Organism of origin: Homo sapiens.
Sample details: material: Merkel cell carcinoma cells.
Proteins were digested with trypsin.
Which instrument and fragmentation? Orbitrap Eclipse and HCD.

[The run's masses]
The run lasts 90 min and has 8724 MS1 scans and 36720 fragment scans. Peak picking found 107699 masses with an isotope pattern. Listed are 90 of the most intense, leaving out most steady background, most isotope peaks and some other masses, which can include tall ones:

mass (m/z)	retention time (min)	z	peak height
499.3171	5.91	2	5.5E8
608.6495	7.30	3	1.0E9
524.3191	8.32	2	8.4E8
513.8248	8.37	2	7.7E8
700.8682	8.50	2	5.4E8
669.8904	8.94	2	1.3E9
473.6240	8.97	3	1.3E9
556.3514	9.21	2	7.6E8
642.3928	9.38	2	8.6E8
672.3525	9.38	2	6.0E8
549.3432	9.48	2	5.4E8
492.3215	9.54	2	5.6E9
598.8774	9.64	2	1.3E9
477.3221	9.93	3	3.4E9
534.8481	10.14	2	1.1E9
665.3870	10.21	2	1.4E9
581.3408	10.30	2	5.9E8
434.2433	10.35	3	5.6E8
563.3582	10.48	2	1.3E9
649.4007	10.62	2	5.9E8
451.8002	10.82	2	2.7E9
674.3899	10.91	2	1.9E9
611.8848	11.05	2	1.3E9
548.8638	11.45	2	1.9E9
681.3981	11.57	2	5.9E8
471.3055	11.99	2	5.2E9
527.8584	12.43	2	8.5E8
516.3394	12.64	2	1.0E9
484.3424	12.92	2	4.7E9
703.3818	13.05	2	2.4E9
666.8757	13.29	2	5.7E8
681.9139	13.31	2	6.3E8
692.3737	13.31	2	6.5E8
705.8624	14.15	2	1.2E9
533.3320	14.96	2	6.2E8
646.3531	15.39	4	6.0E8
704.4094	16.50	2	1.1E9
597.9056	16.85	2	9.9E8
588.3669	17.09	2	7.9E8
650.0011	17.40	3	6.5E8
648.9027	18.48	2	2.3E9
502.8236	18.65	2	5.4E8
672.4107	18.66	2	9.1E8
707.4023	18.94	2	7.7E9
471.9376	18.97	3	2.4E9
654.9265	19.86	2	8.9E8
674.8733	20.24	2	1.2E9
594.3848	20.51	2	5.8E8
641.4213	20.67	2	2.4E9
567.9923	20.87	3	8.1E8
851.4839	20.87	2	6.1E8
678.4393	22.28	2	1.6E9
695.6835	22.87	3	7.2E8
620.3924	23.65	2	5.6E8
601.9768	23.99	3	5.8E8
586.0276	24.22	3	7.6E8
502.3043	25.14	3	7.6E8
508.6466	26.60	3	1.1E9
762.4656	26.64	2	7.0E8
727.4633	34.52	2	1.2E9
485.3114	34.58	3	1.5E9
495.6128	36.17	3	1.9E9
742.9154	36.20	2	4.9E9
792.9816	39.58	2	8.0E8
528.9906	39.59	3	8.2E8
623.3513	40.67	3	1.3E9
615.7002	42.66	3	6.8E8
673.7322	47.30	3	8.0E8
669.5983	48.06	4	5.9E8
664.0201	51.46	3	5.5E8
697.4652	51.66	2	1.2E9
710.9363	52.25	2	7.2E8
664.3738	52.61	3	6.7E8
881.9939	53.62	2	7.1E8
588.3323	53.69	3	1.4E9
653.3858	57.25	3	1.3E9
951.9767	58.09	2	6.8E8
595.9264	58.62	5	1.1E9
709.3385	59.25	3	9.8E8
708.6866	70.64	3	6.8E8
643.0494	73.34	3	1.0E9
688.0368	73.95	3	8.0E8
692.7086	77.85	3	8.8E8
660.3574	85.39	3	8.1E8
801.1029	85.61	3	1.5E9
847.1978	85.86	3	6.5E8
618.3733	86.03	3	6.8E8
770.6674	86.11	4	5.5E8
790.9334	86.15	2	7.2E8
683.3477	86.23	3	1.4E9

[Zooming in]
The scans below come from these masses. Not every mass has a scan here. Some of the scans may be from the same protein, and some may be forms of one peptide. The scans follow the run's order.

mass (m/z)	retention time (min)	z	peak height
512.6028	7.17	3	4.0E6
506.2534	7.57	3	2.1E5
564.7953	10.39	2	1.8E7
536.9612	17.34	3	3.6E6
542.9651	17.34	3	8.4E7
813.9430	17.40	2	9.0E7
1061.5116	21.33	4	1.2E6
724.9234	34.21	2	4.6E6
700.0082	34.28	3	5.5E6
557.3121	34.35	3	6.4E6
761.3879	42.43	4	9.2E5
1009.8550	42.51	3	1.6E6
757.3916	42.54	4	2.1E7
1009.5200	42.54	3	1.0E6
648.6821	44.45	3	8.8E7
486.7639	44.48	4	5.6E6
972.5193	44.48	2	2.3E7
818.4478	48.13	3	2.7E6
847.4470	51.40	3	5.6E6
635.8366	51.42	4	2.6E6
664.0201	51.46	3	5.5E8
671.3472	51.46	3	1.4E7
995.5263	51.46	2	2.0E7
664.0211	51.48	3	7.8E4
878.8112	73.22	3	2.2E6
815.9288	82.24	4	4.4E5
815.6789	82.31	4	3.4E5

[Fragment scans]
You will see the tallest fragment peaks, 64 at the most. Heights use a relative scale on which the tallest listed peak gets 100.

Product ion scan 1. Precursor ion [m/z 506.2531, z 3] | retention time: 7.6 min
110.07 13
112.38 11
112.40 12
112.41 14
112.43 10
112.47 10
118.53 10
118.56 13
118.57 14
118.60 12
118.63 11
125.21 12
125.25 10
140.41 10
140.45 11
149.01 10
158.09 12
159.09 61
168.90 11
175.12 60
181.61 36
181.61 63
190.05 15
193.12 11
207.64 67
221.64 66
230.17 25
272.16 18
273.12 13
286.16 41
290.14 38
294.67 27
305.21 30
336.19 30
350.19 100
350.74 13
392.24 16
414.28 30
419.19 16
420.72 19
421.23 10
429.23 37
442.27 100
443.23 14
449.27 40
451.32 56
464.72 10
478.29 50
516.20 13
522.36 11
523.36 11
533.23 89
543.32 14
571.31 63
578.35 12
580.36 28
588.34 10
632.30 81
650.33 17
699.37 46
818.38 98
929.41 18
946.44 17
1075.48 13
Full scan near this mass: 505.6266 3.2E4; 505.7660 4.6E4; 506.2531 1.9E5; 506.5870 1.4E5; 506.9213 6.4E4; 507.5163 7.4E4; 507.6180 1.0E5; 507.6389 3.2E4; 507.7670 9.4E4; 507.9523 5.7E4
Shortlist:
1. (+304.21)-HEQWVNEDR (0.99)
Annotated peaks:
442.27: b1
350.19: b3²⁺
818.38: y6
533.23: y4
632.30: y5
221.64: b1²⁺
571.31: b2
159.09: immonium W
175.12: y1
699.37: b3
286.16: b2²⁺
290.14: y2
305.21: whole tag
414.28: a1
929.41: y7-NH3
946.44: y7
419.19: y3
443.23: b4²⁺
543.32: a2
516.20: y4-NH3
273.12: y2-NH3
1075.48: y8
110.07: immonium H
158.09: y1-NH3
464.72: y7-H2O²⁺

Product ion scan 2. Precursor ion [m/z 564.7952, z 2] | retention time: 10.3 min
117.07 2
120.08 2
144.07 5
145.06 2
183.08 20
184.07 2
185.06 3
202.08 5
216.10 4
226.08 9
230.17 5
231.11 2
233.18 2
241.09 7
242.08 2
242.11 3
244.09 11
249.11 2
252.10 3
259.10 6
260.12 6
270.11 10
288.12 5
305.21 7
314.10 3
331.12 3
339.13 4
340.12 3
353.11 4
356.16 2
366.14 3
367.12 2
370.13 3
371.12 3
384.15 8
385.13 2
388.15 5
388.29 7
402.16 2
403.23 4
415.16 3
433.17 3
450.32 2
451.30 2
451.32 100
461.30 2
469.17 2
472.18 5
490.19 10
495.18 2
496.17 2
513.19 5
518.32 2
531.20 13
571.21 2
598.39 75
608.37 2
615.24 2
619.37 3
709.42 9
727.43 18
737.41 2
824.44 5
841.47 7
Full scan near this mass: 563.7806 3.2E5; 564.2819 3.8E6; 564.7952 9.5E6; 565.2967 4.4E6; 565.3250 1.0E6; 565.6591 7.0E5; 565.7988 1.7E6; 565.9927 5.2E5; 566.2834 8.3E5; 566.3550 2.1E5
Shortlist:
1. (+42.01)-TGSNEFK(+304.21) (0.99)
Annotated peaks:
451.32: y1
598.39: y2
183.08: b2-H2O
727.43: y3
531.20: b5
244.09: internal-NE
270.11: b3-H2O
709.42: y3-H2O
226.08: internal-NE-H2O
384.15: b4-H2O
241.09: internal-GSN-H2O
841.47: y4
305.21: whole tag
260.12: a3
259.10: internal-GSN
513.19: b5-H2O
288.12: b3
144.07: b1
824.44: y4-NH3
388.15: internal-GSNE
202.08: internal-SN
216.10: internal-NE-CO
331.12: internal-SNE
120.08: immonium F
145.06: internal-GS
385.13: b4-NH3
402.16: b4
184.07: internal-SN-H2O
117.07: internal-GS-CO

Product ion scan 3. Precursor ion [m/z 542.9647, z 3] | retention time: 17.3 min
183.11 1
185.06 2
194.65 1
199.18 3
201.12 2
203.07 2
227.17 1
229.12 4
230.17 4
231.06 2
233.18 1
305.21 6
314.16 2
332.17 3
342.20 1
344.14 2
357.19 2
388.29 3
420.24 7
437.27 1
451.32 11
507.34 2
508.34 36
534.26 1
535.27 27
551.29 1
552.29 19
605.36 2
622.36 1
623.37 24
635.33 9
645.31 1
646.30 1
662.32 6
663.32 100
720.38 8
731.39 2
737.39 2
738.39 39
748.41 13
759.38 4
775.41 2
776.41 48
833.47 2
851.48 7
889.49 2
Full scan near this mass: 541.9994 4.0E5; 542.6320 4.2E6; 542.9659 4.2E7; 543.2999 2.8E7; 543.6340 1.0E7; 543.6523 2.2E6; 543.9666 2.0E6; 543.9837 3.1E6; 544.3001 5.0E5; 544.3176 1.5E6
Shortlist:
1. (+304.21)-DDQLLDDGK(+304.21) (0.99)
Annotated peaks:
663.32: b3
776.41: b4
738.39: y4
508.34: y2
535.27: b2
623.37: y3
748.41: a4
451.32: y1
635.33: a3
720.38: y4-H2O
851.48: y5
420.24: b1
305.21: whole tag
759.38: b4-NH3
229.12: internal-LD
199.18: internal-LL-CO
201.12: internal-LD-CO
605.36: y3-H2O
231.06: internal-DD
833.47: y5-H2O
889.49: b5
203.07: internal-DD-CO
344.14: internal-LDD
646.30: b3-NH3
645.31: b3-H2O
227.17: internal-LL
342.20: internal-LLD

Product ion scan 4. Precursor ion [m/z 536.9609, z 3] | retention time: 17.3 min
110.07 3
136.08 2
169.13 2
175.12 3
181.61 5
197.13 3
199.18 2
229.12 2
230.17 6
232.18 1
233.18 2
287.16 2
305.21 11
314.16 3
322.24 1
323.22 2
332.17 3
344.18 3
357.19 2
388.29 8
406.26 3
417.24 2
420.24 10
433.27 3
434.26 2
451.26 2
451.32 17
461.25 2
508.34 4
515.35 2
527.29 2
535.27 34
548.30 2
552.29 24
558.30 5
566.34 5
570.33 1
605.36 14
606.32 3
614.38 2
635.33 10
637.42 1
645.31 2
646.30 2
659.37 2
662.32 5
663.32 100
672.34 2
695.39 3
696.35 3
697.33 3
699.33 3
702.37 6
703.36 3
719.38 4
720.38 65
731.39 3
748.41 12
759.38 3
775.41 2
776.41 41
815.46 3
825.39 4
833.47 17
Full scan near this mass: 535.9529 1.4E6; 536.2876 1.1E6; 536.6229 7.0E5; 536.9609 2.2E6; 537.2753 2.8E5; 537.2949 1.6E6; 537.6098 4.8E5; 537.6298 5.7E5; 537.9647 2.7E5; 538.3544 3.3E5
Compared with scan 3, this peptide measures about 18.01 Da lighter. Shared peaks include that scan's b1, b2, b3, b4, y1 and y2. Shifted by that mass: that scan's y3 to 605.36, y4 to 720.38, y5 to 833.47.
Shortlist:
1. (+304.21)-DDQLLDD(-18.01)GK(+304.21) (0.85)
Annotated peaks:
663.32: b3
720.38: y4
776.41: b4
535.27: b2
833.47: y5
451.32: y1
605.36: y3
748.41: a4
305.21: whole tag
635.33: a3
420.24: b1
702.37: y4-H2O
508.34: y2
759.38: b4-NH3
815.46: y5-H2O
703.36: y4-NH3
645.31: b3-H2O
229.12: internal-LD
646.30: b3-NH3
417.24: y5²⁺

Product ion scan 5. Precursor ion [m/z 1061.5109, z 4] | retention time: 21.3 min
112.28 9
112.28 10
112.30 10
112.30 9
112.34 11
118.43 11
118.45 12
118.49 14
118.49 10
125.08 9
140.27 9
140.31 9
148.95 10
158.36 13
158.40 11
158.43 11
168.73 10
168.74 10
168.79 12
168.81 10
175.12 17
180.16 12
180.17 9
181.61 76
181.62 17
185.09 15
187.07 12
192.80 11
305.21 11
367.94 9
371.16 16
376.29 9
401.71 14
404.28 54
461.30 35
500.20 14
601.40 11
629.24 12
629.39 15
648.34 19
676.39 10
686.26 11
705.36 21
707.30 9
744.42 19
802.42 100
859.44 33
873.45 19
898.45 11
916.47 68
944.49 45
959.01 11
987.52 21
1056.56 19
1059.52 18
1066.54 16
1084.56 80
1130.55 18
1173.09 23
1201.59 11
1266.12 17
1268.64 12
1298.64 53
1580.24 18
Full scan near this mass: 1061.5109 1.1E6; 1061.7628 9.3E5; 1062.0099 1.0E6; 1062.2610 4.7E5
Shortlist:
1. (+304.21)-VGPADDGPAPSGEEEGEGGGEAGGK(+304.21)EPAADAAPGPSAAFR (0.99)
Annotated peaks:
802.42: y8
1084.56: b9
916.47: b7
404.28: b1
1298.64: y14
944.49: y10
461.30: b2
859.44: b6
1173.09: y23²⁺
987.52: y18²⁺
705.36: y7
873.45: y9
648.34: y6
744.42: b5
1056.56: a9
1580.24: y31²⁺
1130.55: y12
1059.52: y11
175.12: y1
1266.12: y25²⁺
371.16: internal-PSGE
1066.54: b9-H2O
629.39: b4
185.09: internal-PS
401.71: y8²⁺
500.20: internal-PSGEE
187.07: internal-AD
1268.64: b11
629.24: internal-PSGEEE
1201.59: y13
305.21: whole tag
601.40: a4
898.45: b7-H2O
959.01: y17²⁺
676.39: internal-GGK(+304.21)E
376.29: a1

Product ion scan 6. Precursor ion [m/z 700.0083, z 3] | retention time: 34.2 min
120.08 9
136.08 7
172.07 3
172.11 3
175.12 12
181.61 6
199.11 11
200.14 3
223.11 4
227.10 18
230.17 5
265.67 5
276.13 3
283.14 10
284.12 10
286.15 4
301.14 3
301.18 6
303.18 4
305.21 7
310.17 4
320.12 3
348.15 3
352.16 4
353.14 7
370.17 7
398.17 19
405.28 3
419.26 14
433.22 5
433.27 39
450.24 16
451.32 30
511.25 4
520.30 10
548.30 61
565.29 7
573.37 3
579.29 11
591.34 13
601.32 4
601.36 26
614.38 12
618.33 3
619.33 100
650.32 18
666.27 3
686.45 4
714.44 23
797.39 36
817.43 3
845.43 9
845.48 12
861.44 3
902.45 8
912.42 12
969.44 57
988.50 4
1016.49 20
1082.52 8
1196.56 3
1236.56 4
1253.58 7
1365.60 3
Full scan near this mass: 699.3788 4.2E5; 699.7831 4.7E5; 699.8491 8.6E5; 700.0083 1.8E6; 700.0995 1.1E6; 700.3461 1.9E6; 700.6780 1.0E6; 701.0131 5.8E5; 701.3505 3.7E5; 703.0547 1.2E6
Shortlist:
1. (+304.21)-NEAPEGNLGDFAEFQR (0.99)
Annotated peaks:
619.33: b3
548.30: b2
969.44: y8
797.39: y6
1016.49: b7
398.17: internal-PEGN
227.10: internal-PE
650.32: y5
450.24: y3
419.26: b1
591.34: a3
175.12: y1
912.42: y7
579.29: y4
199.11: internal-PE-CO
284.12: internal-PEG
520.30: a2
120.08: immonium F
845.43: b5
1082.52: y9
902.45: b6
1253.58: y11
305.21: whole tag
433.22: y3-NH3
286.15: y2-NH3
601.32: b3-H2O
303.18: y2
511.25: internal-PEGNL
1236.56: y11-NH3
988.50: a7
172.07: internal-GN
817.43: a5
320.12: internal-GDF
1365.60: y12-NH3
276.13: internal-FQ
348.15: internal-FAE
1196.56: y10

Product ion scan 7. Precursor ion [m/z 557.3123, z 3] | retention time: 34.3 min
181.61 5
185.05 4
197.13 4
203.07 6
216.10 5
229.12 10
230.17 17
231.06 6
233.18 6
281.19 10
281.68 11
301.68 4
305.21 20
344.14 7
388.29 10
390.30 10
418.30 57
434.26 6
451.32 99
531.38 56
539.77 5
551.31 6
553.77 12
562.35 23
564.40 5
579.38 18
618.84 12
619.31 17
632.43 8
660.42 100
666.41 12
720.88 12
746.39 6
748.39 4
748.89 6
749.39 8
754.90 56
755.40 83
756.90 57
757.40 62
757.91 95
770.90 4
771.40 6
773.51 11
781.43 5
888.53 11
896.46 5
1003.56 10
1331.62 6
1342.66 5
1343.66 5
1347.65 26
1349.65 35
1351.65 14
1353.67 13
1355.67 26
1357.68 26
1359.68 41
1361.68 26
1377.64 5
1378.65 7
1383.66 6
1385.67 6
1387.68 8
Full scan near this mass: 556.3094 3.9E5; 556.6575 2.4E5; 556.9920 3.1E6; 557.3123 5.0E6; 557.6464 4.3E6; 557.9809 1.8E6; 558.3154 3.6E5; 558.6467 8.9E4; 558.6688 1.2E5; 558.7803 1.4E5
Shortlist: no reliable match

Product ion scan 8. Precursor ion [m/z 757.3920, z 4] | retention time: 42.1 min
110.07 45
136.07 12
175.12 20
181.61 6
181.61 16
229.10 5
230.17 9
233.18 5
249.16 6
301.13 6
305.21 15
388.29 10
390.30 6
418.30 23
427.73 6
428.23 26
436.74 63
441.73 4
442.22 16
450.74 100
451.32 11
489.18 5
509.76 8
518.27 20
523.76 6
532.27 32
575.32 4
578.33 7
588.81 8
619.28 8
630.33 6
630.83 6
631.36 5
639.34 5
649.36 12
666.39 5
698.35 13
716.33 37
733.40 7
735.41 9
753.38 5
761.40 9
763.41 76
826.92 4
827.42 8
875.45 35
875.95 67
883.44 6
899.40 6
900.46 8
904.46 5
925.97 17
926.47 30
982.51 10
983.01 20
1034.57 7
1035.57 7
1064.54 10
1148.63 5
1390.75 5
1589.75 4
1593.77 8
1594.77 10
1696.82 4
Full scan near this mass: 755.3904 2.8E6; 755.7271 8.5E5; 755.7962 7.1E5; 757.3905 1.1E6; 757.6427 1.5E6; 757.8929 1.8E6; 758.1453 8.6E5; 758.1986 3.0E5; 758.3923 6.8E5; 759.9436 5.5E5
Shortlist:
1. (+304.21)-IC(+57.02)ANHYITPMMELK(+304.21)PNAGSDR (0.99)
Annotated peaks:
450.74: b5²⁺
763.41: b4
875.95: y13²⁺ M+1
110.07: immonium H
716.33: y7
875.45: y13²⁺
532.27: b6²⁺
926.47: y14²⁺ M+1
418.30: b1
983.01: y15²⁺ M+1
175.12: y1
925.97: y14²⁺
442.22: b5-NH3²⁺
305.21: whole tag
649.36: b3
136.07: immonium Y
982.51: y15²⁺
735.41: a4
761.40: y11²⁺
827.42: y12²⁺ M+1
588.81: b7²⁺
900.46: b5
619.28: y6
1035.57: internal-PMMELK(+304.21) M+1
1034.57: internal-PMMELK(+304.21)
578.33: b2
630.83: b8-H2O²⁺ M+1
390.30: a1
301.13: internal-HY
523.76: b6-NH3²⁺
630.33: b8-H2O²⁺
631.36: y9²⁺
489.18: internal-PMME
753.38: b10²⁺
1148.63: y8
1390.75: y10
639.34: b8²⁺
229.10: internal-PM
441.73: b5-H2O²⁺
826.92: y12²⁺

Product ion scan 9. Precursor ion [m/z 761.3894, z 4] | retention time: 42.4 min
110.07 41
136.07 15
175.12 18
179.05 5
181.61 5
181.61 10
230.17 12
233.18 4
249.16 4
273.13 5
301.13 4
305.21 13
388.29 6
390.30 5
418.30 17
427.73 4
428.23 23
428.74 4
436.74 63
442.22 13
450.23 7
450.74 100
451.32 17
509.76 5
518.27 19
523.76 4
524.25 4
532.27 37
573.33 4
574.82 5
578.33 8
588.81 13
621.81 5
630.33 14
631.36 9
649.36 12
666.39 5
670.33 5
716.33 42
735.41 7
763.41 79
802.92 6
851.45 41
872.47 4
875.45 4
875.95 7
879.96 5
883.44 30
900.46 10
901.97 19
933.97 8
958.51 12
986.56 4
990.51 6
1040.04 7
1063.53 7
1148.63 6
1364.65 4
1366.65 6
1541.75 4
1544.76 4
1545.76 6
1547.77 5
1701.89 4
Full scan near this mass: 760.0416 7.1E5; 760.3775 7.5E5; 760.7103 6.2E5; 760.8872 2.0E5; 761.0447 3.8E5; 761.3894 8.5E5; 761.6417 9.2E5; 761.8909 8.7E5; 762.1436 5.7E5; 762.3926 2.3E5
Against scan 8, this peptide measures about 15.99 Da heavier. The peaks in common include that scan's b5, b5²⁺, b6²⁺, b7²⁺, y1, y7, y8 and y9²⁺. Shifted by that mass, divided by the ion's charge: scan 8's y13²⁺ to 883.44, y14²⁺ to 933.97, y15²⁺ to 990.51.
Shortlist:
1. (+304.21)-IC(+57.02)ANHYITPMM(+15.99)ELK(+304.21)PNAGSDR (0.55)
2. (+304.21)-IC(+57.02)ANHYITPM(+15.99)MELK(+304.21)PNAGSDR (0.45)
Annotated peaks for the leading candidate:
450.74: b5²⁺
763.41: b4
716.33: y7
851.45: y13-CH4SO²⁺
110.07: immonium H
532.27: b6²⁺
883.44: y13²⁺
901.97: y14-CH4SO²⁺
175.12: y1
418.30: b1
136.07: immonium Y
630.33: b8-H2O²⁺
442.22: b5-NH3²⁺
305.21: whole tag
588.81: b7²⁺
649.36: b3
958.51: y15-CH4SO²⁺
900.46: b5
631.36: y9²⁺
578.33: b2
933.97: y14²⁺
735.41: a4
1063.53: b6
990.51: y15²⁺
1148.63: y8
273.13: internal-HY-CO
574.82: y8²⁺
390.30: a1
872.47: a5
301.13: internal-HY
524.25: b6-NH3²⁺ M+1
523.76: b6-NH3²⁺
1701.89: y13-CH4SO

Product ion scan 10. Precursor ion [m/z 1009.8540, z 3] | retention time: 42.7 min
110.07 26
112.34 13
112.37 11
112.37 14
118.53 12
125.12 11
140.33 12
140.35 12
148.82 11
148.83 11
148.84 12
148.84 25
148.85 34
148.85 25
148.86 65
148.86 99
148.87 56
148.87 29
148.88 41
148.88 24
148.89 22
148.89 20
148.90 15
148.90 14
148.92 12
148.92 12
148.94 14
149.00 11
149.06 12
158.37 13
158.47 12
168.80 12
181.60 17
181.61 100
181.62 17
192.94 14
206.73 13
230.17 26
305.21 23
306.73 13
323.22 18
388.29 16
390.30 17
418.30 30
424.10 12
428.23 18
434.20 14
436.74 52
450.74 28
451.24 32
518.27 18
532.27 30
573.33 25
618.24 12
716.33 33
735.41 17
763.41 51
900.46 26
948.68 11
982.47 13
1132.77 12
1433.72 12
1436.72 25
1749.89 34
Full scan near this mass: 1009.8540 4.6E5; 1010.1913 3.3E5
Shortlist:
1. (+304.21)-IC(+57.02)ANHYITPMMELK(+304.21)PNAGSDR via the M+1 peak (0.85)
Annotated peaks:
763.41: b4
1749.89: y13
716.33: y7
451.24: b5²⁺ M+1
418.30: b1
532.27: b6²⁺
450.74: b5²⁺
110.07: immonium H
900.46: b5
305.21: whole tag
735.41: a4
390.30: a1
434.20: y4

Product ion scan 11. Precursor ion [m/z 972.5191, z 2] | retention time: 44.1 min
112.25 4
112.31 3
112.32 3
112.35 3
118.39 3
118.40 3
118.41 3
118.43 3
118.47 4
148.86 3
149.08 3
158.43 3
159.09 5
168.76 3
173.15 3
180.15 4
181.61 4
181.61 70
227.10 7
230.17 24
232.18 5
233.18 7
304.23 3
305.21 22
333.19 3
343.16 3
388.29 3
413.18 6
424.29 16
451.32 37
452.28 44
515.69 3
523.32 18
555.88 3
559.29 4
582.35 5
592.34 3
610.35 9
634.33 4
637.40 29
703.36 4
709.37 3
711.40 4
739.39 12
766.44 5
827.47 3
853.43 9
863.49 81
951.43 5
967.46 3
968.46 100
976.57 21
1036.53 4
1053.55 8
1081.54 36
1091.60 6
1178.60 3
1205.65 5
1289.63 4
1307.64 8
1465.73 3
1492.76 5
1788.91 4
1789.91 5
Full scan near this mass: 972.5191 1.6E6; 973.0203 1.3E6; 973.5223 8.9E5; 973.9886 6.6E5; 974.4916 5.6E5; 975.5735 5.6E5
Shortlist:
1. (+304.21)-FASENDLPEWK(+304.21) (0.99)
Annotated peaks:
968.46: b6
863.49: y4
452.28: b1
451.32: y1
1081.54: b7
637.40: y2
305.21: whole tag
976.57: y5
523.32: b2
424.29: a1
739.39: b4
610.35: b3
853.43: b5
1307.64: b9
1053.55: a7
227.10: internal-PE
413.18: internal-PEW
1091.60: y6
766.44: y3
159.09: immonium W
1492.76: y10
582.35: a3
1205.65: y7
951.43: b6-NH3
1289.63: b9-H2O
711.40: a4
1178.60: b8
343.16: internal-NDL
592.34: b3-H2O

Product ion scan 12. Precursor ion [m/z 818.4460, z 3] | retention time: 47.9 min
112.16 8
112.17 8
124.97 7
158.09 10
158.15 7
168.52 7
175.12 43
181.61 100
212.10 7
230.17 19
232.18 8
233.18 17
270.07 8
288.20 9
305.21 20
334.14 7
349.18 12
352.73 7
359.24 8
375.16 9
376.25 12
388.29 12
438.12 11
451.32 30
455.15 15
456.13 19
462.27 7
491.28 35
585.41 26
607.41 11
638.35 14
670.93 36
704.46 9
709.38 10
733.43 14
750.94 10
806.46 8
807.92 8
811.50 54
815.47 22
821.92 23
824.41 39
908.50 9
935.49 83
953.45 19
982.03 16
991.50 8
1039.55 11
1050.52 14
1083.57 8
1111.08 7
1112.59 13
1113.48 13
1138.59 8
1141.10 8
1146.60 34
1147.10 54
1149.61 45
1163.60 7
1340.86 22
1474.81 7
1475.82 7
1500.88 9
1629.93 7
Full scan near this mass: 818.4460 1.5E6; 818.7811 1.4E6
Shortlist:
1. (+304.21)-ADFADEC(+57.02)PK(+304.21)PELLAIR (0.99)
Annotated peaks:
811.50: y7
175.12: y1
824.41: b5
670.93: y9²⁺
491.28: b2
585.41: y5
821.92: b9²⁺
815.47: y11²⁺
1340.86: y9
305.21: whole tag
953.45: b6
982.03: y14²⁺
638.35: b3
1113.48: b7
376.25: b1
1039.55: y15²⁺
709.38: b4
750.94: y10²⁺
158.09: y1-NH3
908.50: y13²⁺
288.20: y2
1500.88: y10
1083.57: b14²⁺
806.46: y11-H2O²⁺
359.24: y3
991.50: b12²⁺
1629.93: y11
334.14: internal-DFA

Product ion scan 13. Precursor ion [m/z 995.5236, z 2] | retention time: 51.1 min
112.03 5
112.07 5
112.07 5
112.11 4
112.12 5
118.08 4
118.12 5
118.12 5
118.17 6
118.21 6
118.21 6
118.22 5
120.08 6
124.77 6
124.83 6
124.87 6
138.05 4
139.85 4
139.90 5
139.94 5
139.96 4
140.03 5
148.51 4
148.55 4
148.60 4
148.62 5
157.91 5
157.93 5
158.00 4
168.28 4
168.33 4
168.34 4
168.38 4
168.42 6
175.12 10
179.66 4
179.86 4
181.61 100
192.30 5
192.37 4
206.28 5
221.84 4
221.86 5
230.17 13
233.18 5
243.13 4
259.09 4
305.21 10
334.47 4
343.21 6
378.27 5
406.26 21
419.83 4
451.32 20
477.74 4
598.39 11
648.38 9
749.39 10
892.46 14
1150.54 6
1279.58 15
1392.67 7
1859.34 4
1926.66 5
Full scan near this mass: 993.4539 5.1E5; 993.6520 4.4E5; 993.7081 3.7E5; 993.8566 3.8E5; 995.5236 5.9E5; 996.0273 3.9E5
Shortlist:
1. (+304.21)-TLEEDEEELFK(+304.21) (0.99)
Annotated peaks:
406.26: b1
451.32: y1
1279.58: b8
892.46: b5
598.39: y2
305.21: whole tag
648.38: b3
1392.67: b9
120.08: immonium F
1150.54: b7
378.27: a1

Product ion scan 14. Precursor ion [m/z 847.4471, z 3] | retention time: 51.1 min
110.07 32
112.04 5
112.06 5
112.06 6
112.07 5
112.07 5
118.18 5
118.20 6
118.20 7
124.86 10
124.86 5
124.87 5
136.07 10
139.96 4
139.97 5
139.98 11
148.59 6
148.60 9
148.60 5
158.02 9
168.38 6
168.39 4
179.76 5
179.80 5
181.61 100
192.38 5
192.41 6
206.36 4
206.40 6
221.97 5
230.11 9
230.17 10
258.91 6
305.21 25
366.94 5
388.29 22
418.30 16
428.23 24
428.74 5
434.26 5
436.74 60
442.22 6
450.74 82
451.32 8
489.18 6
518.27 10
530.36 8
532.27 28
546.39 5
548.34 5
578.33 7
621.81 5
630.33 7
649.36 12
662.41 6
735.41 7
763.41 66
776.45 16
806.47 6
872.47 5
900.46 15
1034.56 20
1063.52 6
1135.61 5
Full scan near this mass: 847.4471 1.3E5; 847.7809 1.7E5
Compared with scan 8, this peptide measures about 486.22 Da lighter. The peaks in common include scan 8's b1, b2, b3, b4, b5, b5²⁺ and b6²⁺. Shifted by that mass: scan 8's y7 to 230.11 (y2 here), y8 to 662.41 (y3 here).
Shortlist:
1. (+304.21)-IC(+57.02)ANHYITPMMELK(+304.21)PN (0.99)
Annotated peaks:
450.74: b5²⁺
763.41: b4
110.07: immonium H
532.27: b6²⁺
305.21: whole tag
1034.56: internal-PMMELK(+304.21)
418.30: b1
900.46: b5
649.36: b3
136.07: immonium Y
230.11: y2
735.41: a4
578.33: b2
630.33: b8-H2O²⁺
806.47: internal-MELK(+304.21)
489.18: internal-PMME
662.41: y3
442.22: b5-NH3²⁺
1063.52: b6
872.47: a5

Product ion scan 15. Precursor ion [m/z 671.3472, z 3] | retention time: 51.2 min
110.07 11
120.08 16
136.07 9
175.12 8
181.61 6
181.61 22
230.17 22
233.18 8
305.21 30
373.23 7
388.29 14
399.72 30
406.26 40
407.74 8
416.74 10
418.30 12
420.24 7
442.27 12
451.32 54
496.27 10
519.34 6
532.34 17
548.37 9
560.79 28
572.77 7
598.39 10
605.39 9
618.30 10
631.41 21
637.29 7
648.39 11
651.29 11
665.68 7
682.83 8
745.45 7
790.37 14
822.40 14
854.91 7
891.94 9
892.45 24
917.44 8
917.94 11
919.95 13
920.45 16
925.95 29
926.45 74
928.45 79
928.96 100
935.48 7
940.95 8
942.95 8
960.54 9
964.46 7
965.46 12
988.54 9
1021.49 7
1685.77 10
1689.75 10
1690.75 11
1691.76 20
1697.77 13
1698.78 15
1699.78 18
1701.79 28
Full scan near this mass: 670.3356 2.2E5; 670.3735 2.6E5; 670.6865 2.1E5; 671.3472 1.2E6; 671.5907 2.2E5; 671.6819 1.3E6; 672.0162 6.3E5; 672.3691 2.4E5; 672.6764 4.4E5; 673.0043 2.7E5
Relative to scan 13, the neutral mass is about 21.99 Da heavier. Shared peaks include scan 13's b1, b3, b5, y1 and y2.
Shortlist:
1. (+304.21)-TLEEDEEELFK(+304.21), carrying a sodium ion in place of a proton (+21.982 Da) at an undetermined site (0.90)
Annotated peaks:
451.32: y1
406.26: b1
305.21: whole tag
560.79: y6²⁺
892.45: b5
120.08: immonium F
648.39: b3
496.27: y5²⁺
598.39: y2
618.30: y7²⁺
682.83: y8²⁺
665.68: prec-NH3³⁺
1021.49: b6
519.34: b2

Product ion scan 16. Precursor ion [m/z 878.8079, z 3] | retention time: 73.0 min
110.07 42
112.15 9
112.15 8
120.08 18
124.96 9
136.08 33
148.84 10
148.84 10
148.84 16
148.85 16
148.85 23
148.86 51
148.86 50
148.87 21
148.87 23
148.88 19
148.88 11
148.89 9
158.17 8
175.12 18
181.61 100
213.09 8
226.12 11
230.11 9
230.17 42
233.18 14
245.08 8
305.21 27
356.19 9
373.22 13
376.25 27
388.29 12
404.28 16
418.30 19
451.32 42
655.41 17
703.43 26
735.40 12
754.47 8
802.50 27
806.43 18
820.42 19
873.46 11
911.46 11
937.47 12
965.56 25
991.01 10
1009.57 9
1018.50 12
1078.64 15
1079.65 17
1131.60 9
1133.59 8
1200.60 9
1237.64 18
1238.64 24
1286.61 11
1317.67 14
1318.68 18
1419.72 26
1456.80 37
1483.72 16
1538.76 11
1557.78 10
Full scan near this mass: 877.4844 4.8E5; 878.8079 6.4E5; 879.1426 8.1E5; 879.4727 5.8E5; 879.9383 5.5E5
Shortlist:
1. (+304.21)-VLGEVYLHTWITENTSIPTR via the M+1 peak (0.90)
Annotated peaks:
110.07: immonium H
136.08: immonium Y
802.50: b5
305.21: whole tag
703.43: b4
965.56: b6
175.12: y1
1079.65: b7 M+1
404.28: b1
1078.64: b7
1317.67: y11
373.22: y3
1018.50: y9
1538.76: y13-NH3
1131.60: y10
356.19: y3-NH3

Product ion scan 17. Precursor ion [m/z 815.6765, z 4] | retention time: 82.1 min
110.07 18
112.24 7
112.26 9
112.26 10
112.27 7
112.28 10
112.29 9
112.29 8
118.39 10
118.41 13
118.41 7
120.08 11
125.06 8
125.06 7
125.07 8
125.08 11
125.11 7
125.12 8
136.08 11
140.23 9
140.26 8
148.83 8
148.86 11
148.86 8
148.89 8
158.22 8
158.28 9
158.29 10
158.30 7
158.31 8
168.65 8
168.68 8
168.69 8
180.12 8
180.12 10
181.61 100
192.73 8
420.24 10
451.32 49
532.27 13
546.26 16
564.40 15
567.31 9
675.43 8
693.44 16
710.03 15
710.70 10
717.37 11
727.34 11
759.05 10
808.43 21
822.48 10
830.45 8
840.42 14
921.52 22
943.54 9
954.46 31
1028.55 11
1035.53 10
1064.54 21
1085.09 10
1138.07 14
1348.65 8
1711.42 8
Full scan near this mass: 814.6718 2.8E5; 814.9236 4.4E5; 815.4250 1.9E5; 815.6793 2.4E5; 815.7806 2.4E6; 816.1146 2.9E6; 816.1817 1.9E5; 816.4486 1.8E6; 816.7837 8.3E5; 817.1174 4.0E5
Shortlist:
1. (+304.21)-DFC(+57.02)LNHLEEARPLVEFYEEIK(+304.21) (0.99)
Annotated peaks:
451.32: y1
954.46: b5
1064.54: b15²⁺
110.07: immonium H
693.44: y3
546.26: b6²⁺
710.03: b15³⁺
564.40: y2
840.42: b4
1138.07: b16²⁺
136.08: immonium Y
727.34: b3
1028.55: y14²⁺
120.08: immonium F
1085.09: y15²⁺
759.05: b16³⁺
420.24: b1
822.48: y4
567.31: b2
1348.65: b19²⁺
675.43: y3-H2O
Likely interfering peptide: (+304.21)-TSTVDLPIENQLLWQIDR/3 at m/z 815.78, with y5 717.37, b5 808.43, y6 830.45, b6 921.52, y7 943.54

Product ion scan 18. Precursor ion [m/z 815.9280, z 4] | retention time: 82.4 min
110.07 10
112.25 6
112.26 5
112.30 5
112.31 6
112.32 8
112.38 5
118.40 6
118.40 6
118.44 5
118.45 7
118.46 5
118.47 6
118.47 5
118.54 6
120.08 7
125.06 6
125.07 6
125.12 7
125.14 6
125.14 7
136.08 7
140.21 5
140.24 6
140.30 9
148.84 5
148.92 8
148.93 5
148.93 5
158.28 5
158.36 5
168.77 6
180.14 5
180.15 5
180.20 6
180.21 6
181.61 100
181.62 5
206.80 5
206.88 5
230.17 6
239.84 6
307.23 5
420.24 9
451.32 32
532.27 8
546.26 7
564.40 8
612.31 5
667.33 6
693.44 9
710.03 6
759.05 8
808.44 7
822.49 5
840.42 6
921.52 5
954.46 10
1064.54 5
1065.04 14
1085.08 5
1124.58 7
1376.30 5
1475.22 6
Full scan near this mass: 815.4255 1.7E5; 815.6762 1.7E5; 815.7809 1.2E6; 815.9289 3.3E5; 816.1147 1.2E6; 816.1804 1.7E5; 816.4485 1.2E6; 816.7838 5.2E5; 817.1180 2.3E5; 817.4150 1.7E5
Shortlist:
1. (+304.21)-DFC(+57.02)LNHLEEARPLVEFYEEIK(+304.21) via the M+1 peak (0.99)
Annotated peaks:
451.32: y1
1065.04: b15²⁺ M+1
110.07: immonium H
954.46: b5
420.24: b1
693.44: y3
759.05: b16³⁺
564.40: y2
136.08: immonium Y
546.26: b6²⁺
120.08: immonium F
840.42: b4
667.33: b8²⁺
710.03: b15³⁺
822.49: y4
1085.08: y15²⁺
1064.54: b15²⁺

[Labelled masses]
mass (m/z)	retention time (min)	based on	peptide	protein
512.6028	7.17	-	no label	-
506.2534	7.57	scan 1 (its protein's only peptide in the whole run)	(+304.21)-HEQWVNEDR	BUB1 (rests on one peptide)
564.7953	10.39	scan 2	(+42.01)-TGSNEFK(+304.21)	BUB3
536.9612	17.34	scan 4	(+304.21)-DDQLLDD(-18.01)GK(+304.21)	ELOB
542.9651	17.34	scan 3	(+304.21)-DDQLLDDGK(+304.21)	ELOB
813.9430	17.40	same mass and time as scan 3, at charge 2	(+304.21)-DDQLLDDGK(+304.21)	ELOB
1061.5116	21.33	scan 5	(+304.21)-VGPADDGPAPSGEEEGEGGGEAGGK(+304.21)EPAADAAPGPSAAFR	GTF3C4
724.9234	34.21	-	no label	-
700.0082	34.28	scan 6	(+304.21)-NEAPEGNLGDFAEFQR	GTF3C4
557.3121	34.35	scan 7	no label	-
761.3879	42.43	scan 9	(+304.21)-IC(+57.02)ANHYITPMM(+15.99)ELK(+304.21)PNAGSDR (site uncertain)	RANBP1
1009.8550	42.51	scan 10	(+304.21)-IC(+57.02)ANHYITPMMELK(+304.21)PNAGSDR via the M+1 peak	RANBP1
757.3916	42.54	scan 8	(+304.21)-IC(+57.02)ANHYITPMMELK(+304.21)PNAGSDR	RANBP1
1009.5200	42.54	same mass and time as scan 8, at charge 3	(+304.21)-IC(+57.02)ANHYITPMMELK(+304.21)PNAGSDR	RANBP1
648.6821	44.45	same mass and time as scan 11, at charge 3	(+304.21)-FASENDLPEWK(+304.21)	RANBP1
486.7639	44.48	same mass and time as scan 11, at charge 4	(+304.21)-FASENDLPEWK(+304.21)	RANBP1
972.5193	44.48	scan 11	(+304.21)-FASENDLPEWK(+304.21)	RANBP1
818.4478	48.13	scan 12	(+304.21)-ADFADEC(+57.02)PK(+304.21)PELLAIR	RANBP1
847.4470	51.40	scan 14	(+304.21)-IC(+57.02)ANHYITPMMELK(+304.21)PN	RANBP1
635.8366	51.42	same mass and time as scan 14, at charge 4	(+304.21)-IC(+57.02)ANHYITPMMELK(+304.21)PN	RANBP1
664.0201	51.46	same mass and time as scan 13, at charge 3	(+304.21)-TLEEDEEELFK(+304.21)	RANBP1
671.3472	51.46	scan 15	(+304.21)-TLEEDEEELFK(+304.21) plus a sodium ion in place of a proton (+21.982 Da), site not determined	RANBP1
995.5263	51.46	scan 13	(+304.21)-TLEEDEEELFK(+304.21)	RANBP1
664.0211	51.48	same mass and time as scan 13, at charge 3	(+304.21)-TLEEDEEELFK(+304.21)	RANBP1
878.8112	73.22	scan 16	(+304.21)-VLGEVYLHTWITENTSIPTR via the M+1 peak	GTF3C4
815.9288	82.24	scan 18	(+304.21)-DFC(+57.02)LNHLEEARPLVEFYEEIK(+304.21) via the M+1 peak	GRK2
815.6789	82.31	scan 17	(+304.21)-DFC(+57.02)LNHLEEARPLVEFYEEIK(+304.21)	GRK2

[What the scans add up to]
- Scans 5, 6 and 16: 3 peptides of General transcription factor 3C polypeptide 4 (GTF3C4, Q9UKN8). These scans cover residues 9-48, 226-241 and 691-710 of its 822 residues.
- Scans 8, 9, 10, 11, 12, 13, 14 and 15: 5 peptides of Ran-specific GTPase-activating protein (RANBP1, P43487). These scans cover residues 40-50, 58-68, 98-118 and 126-141 of its 201 residues.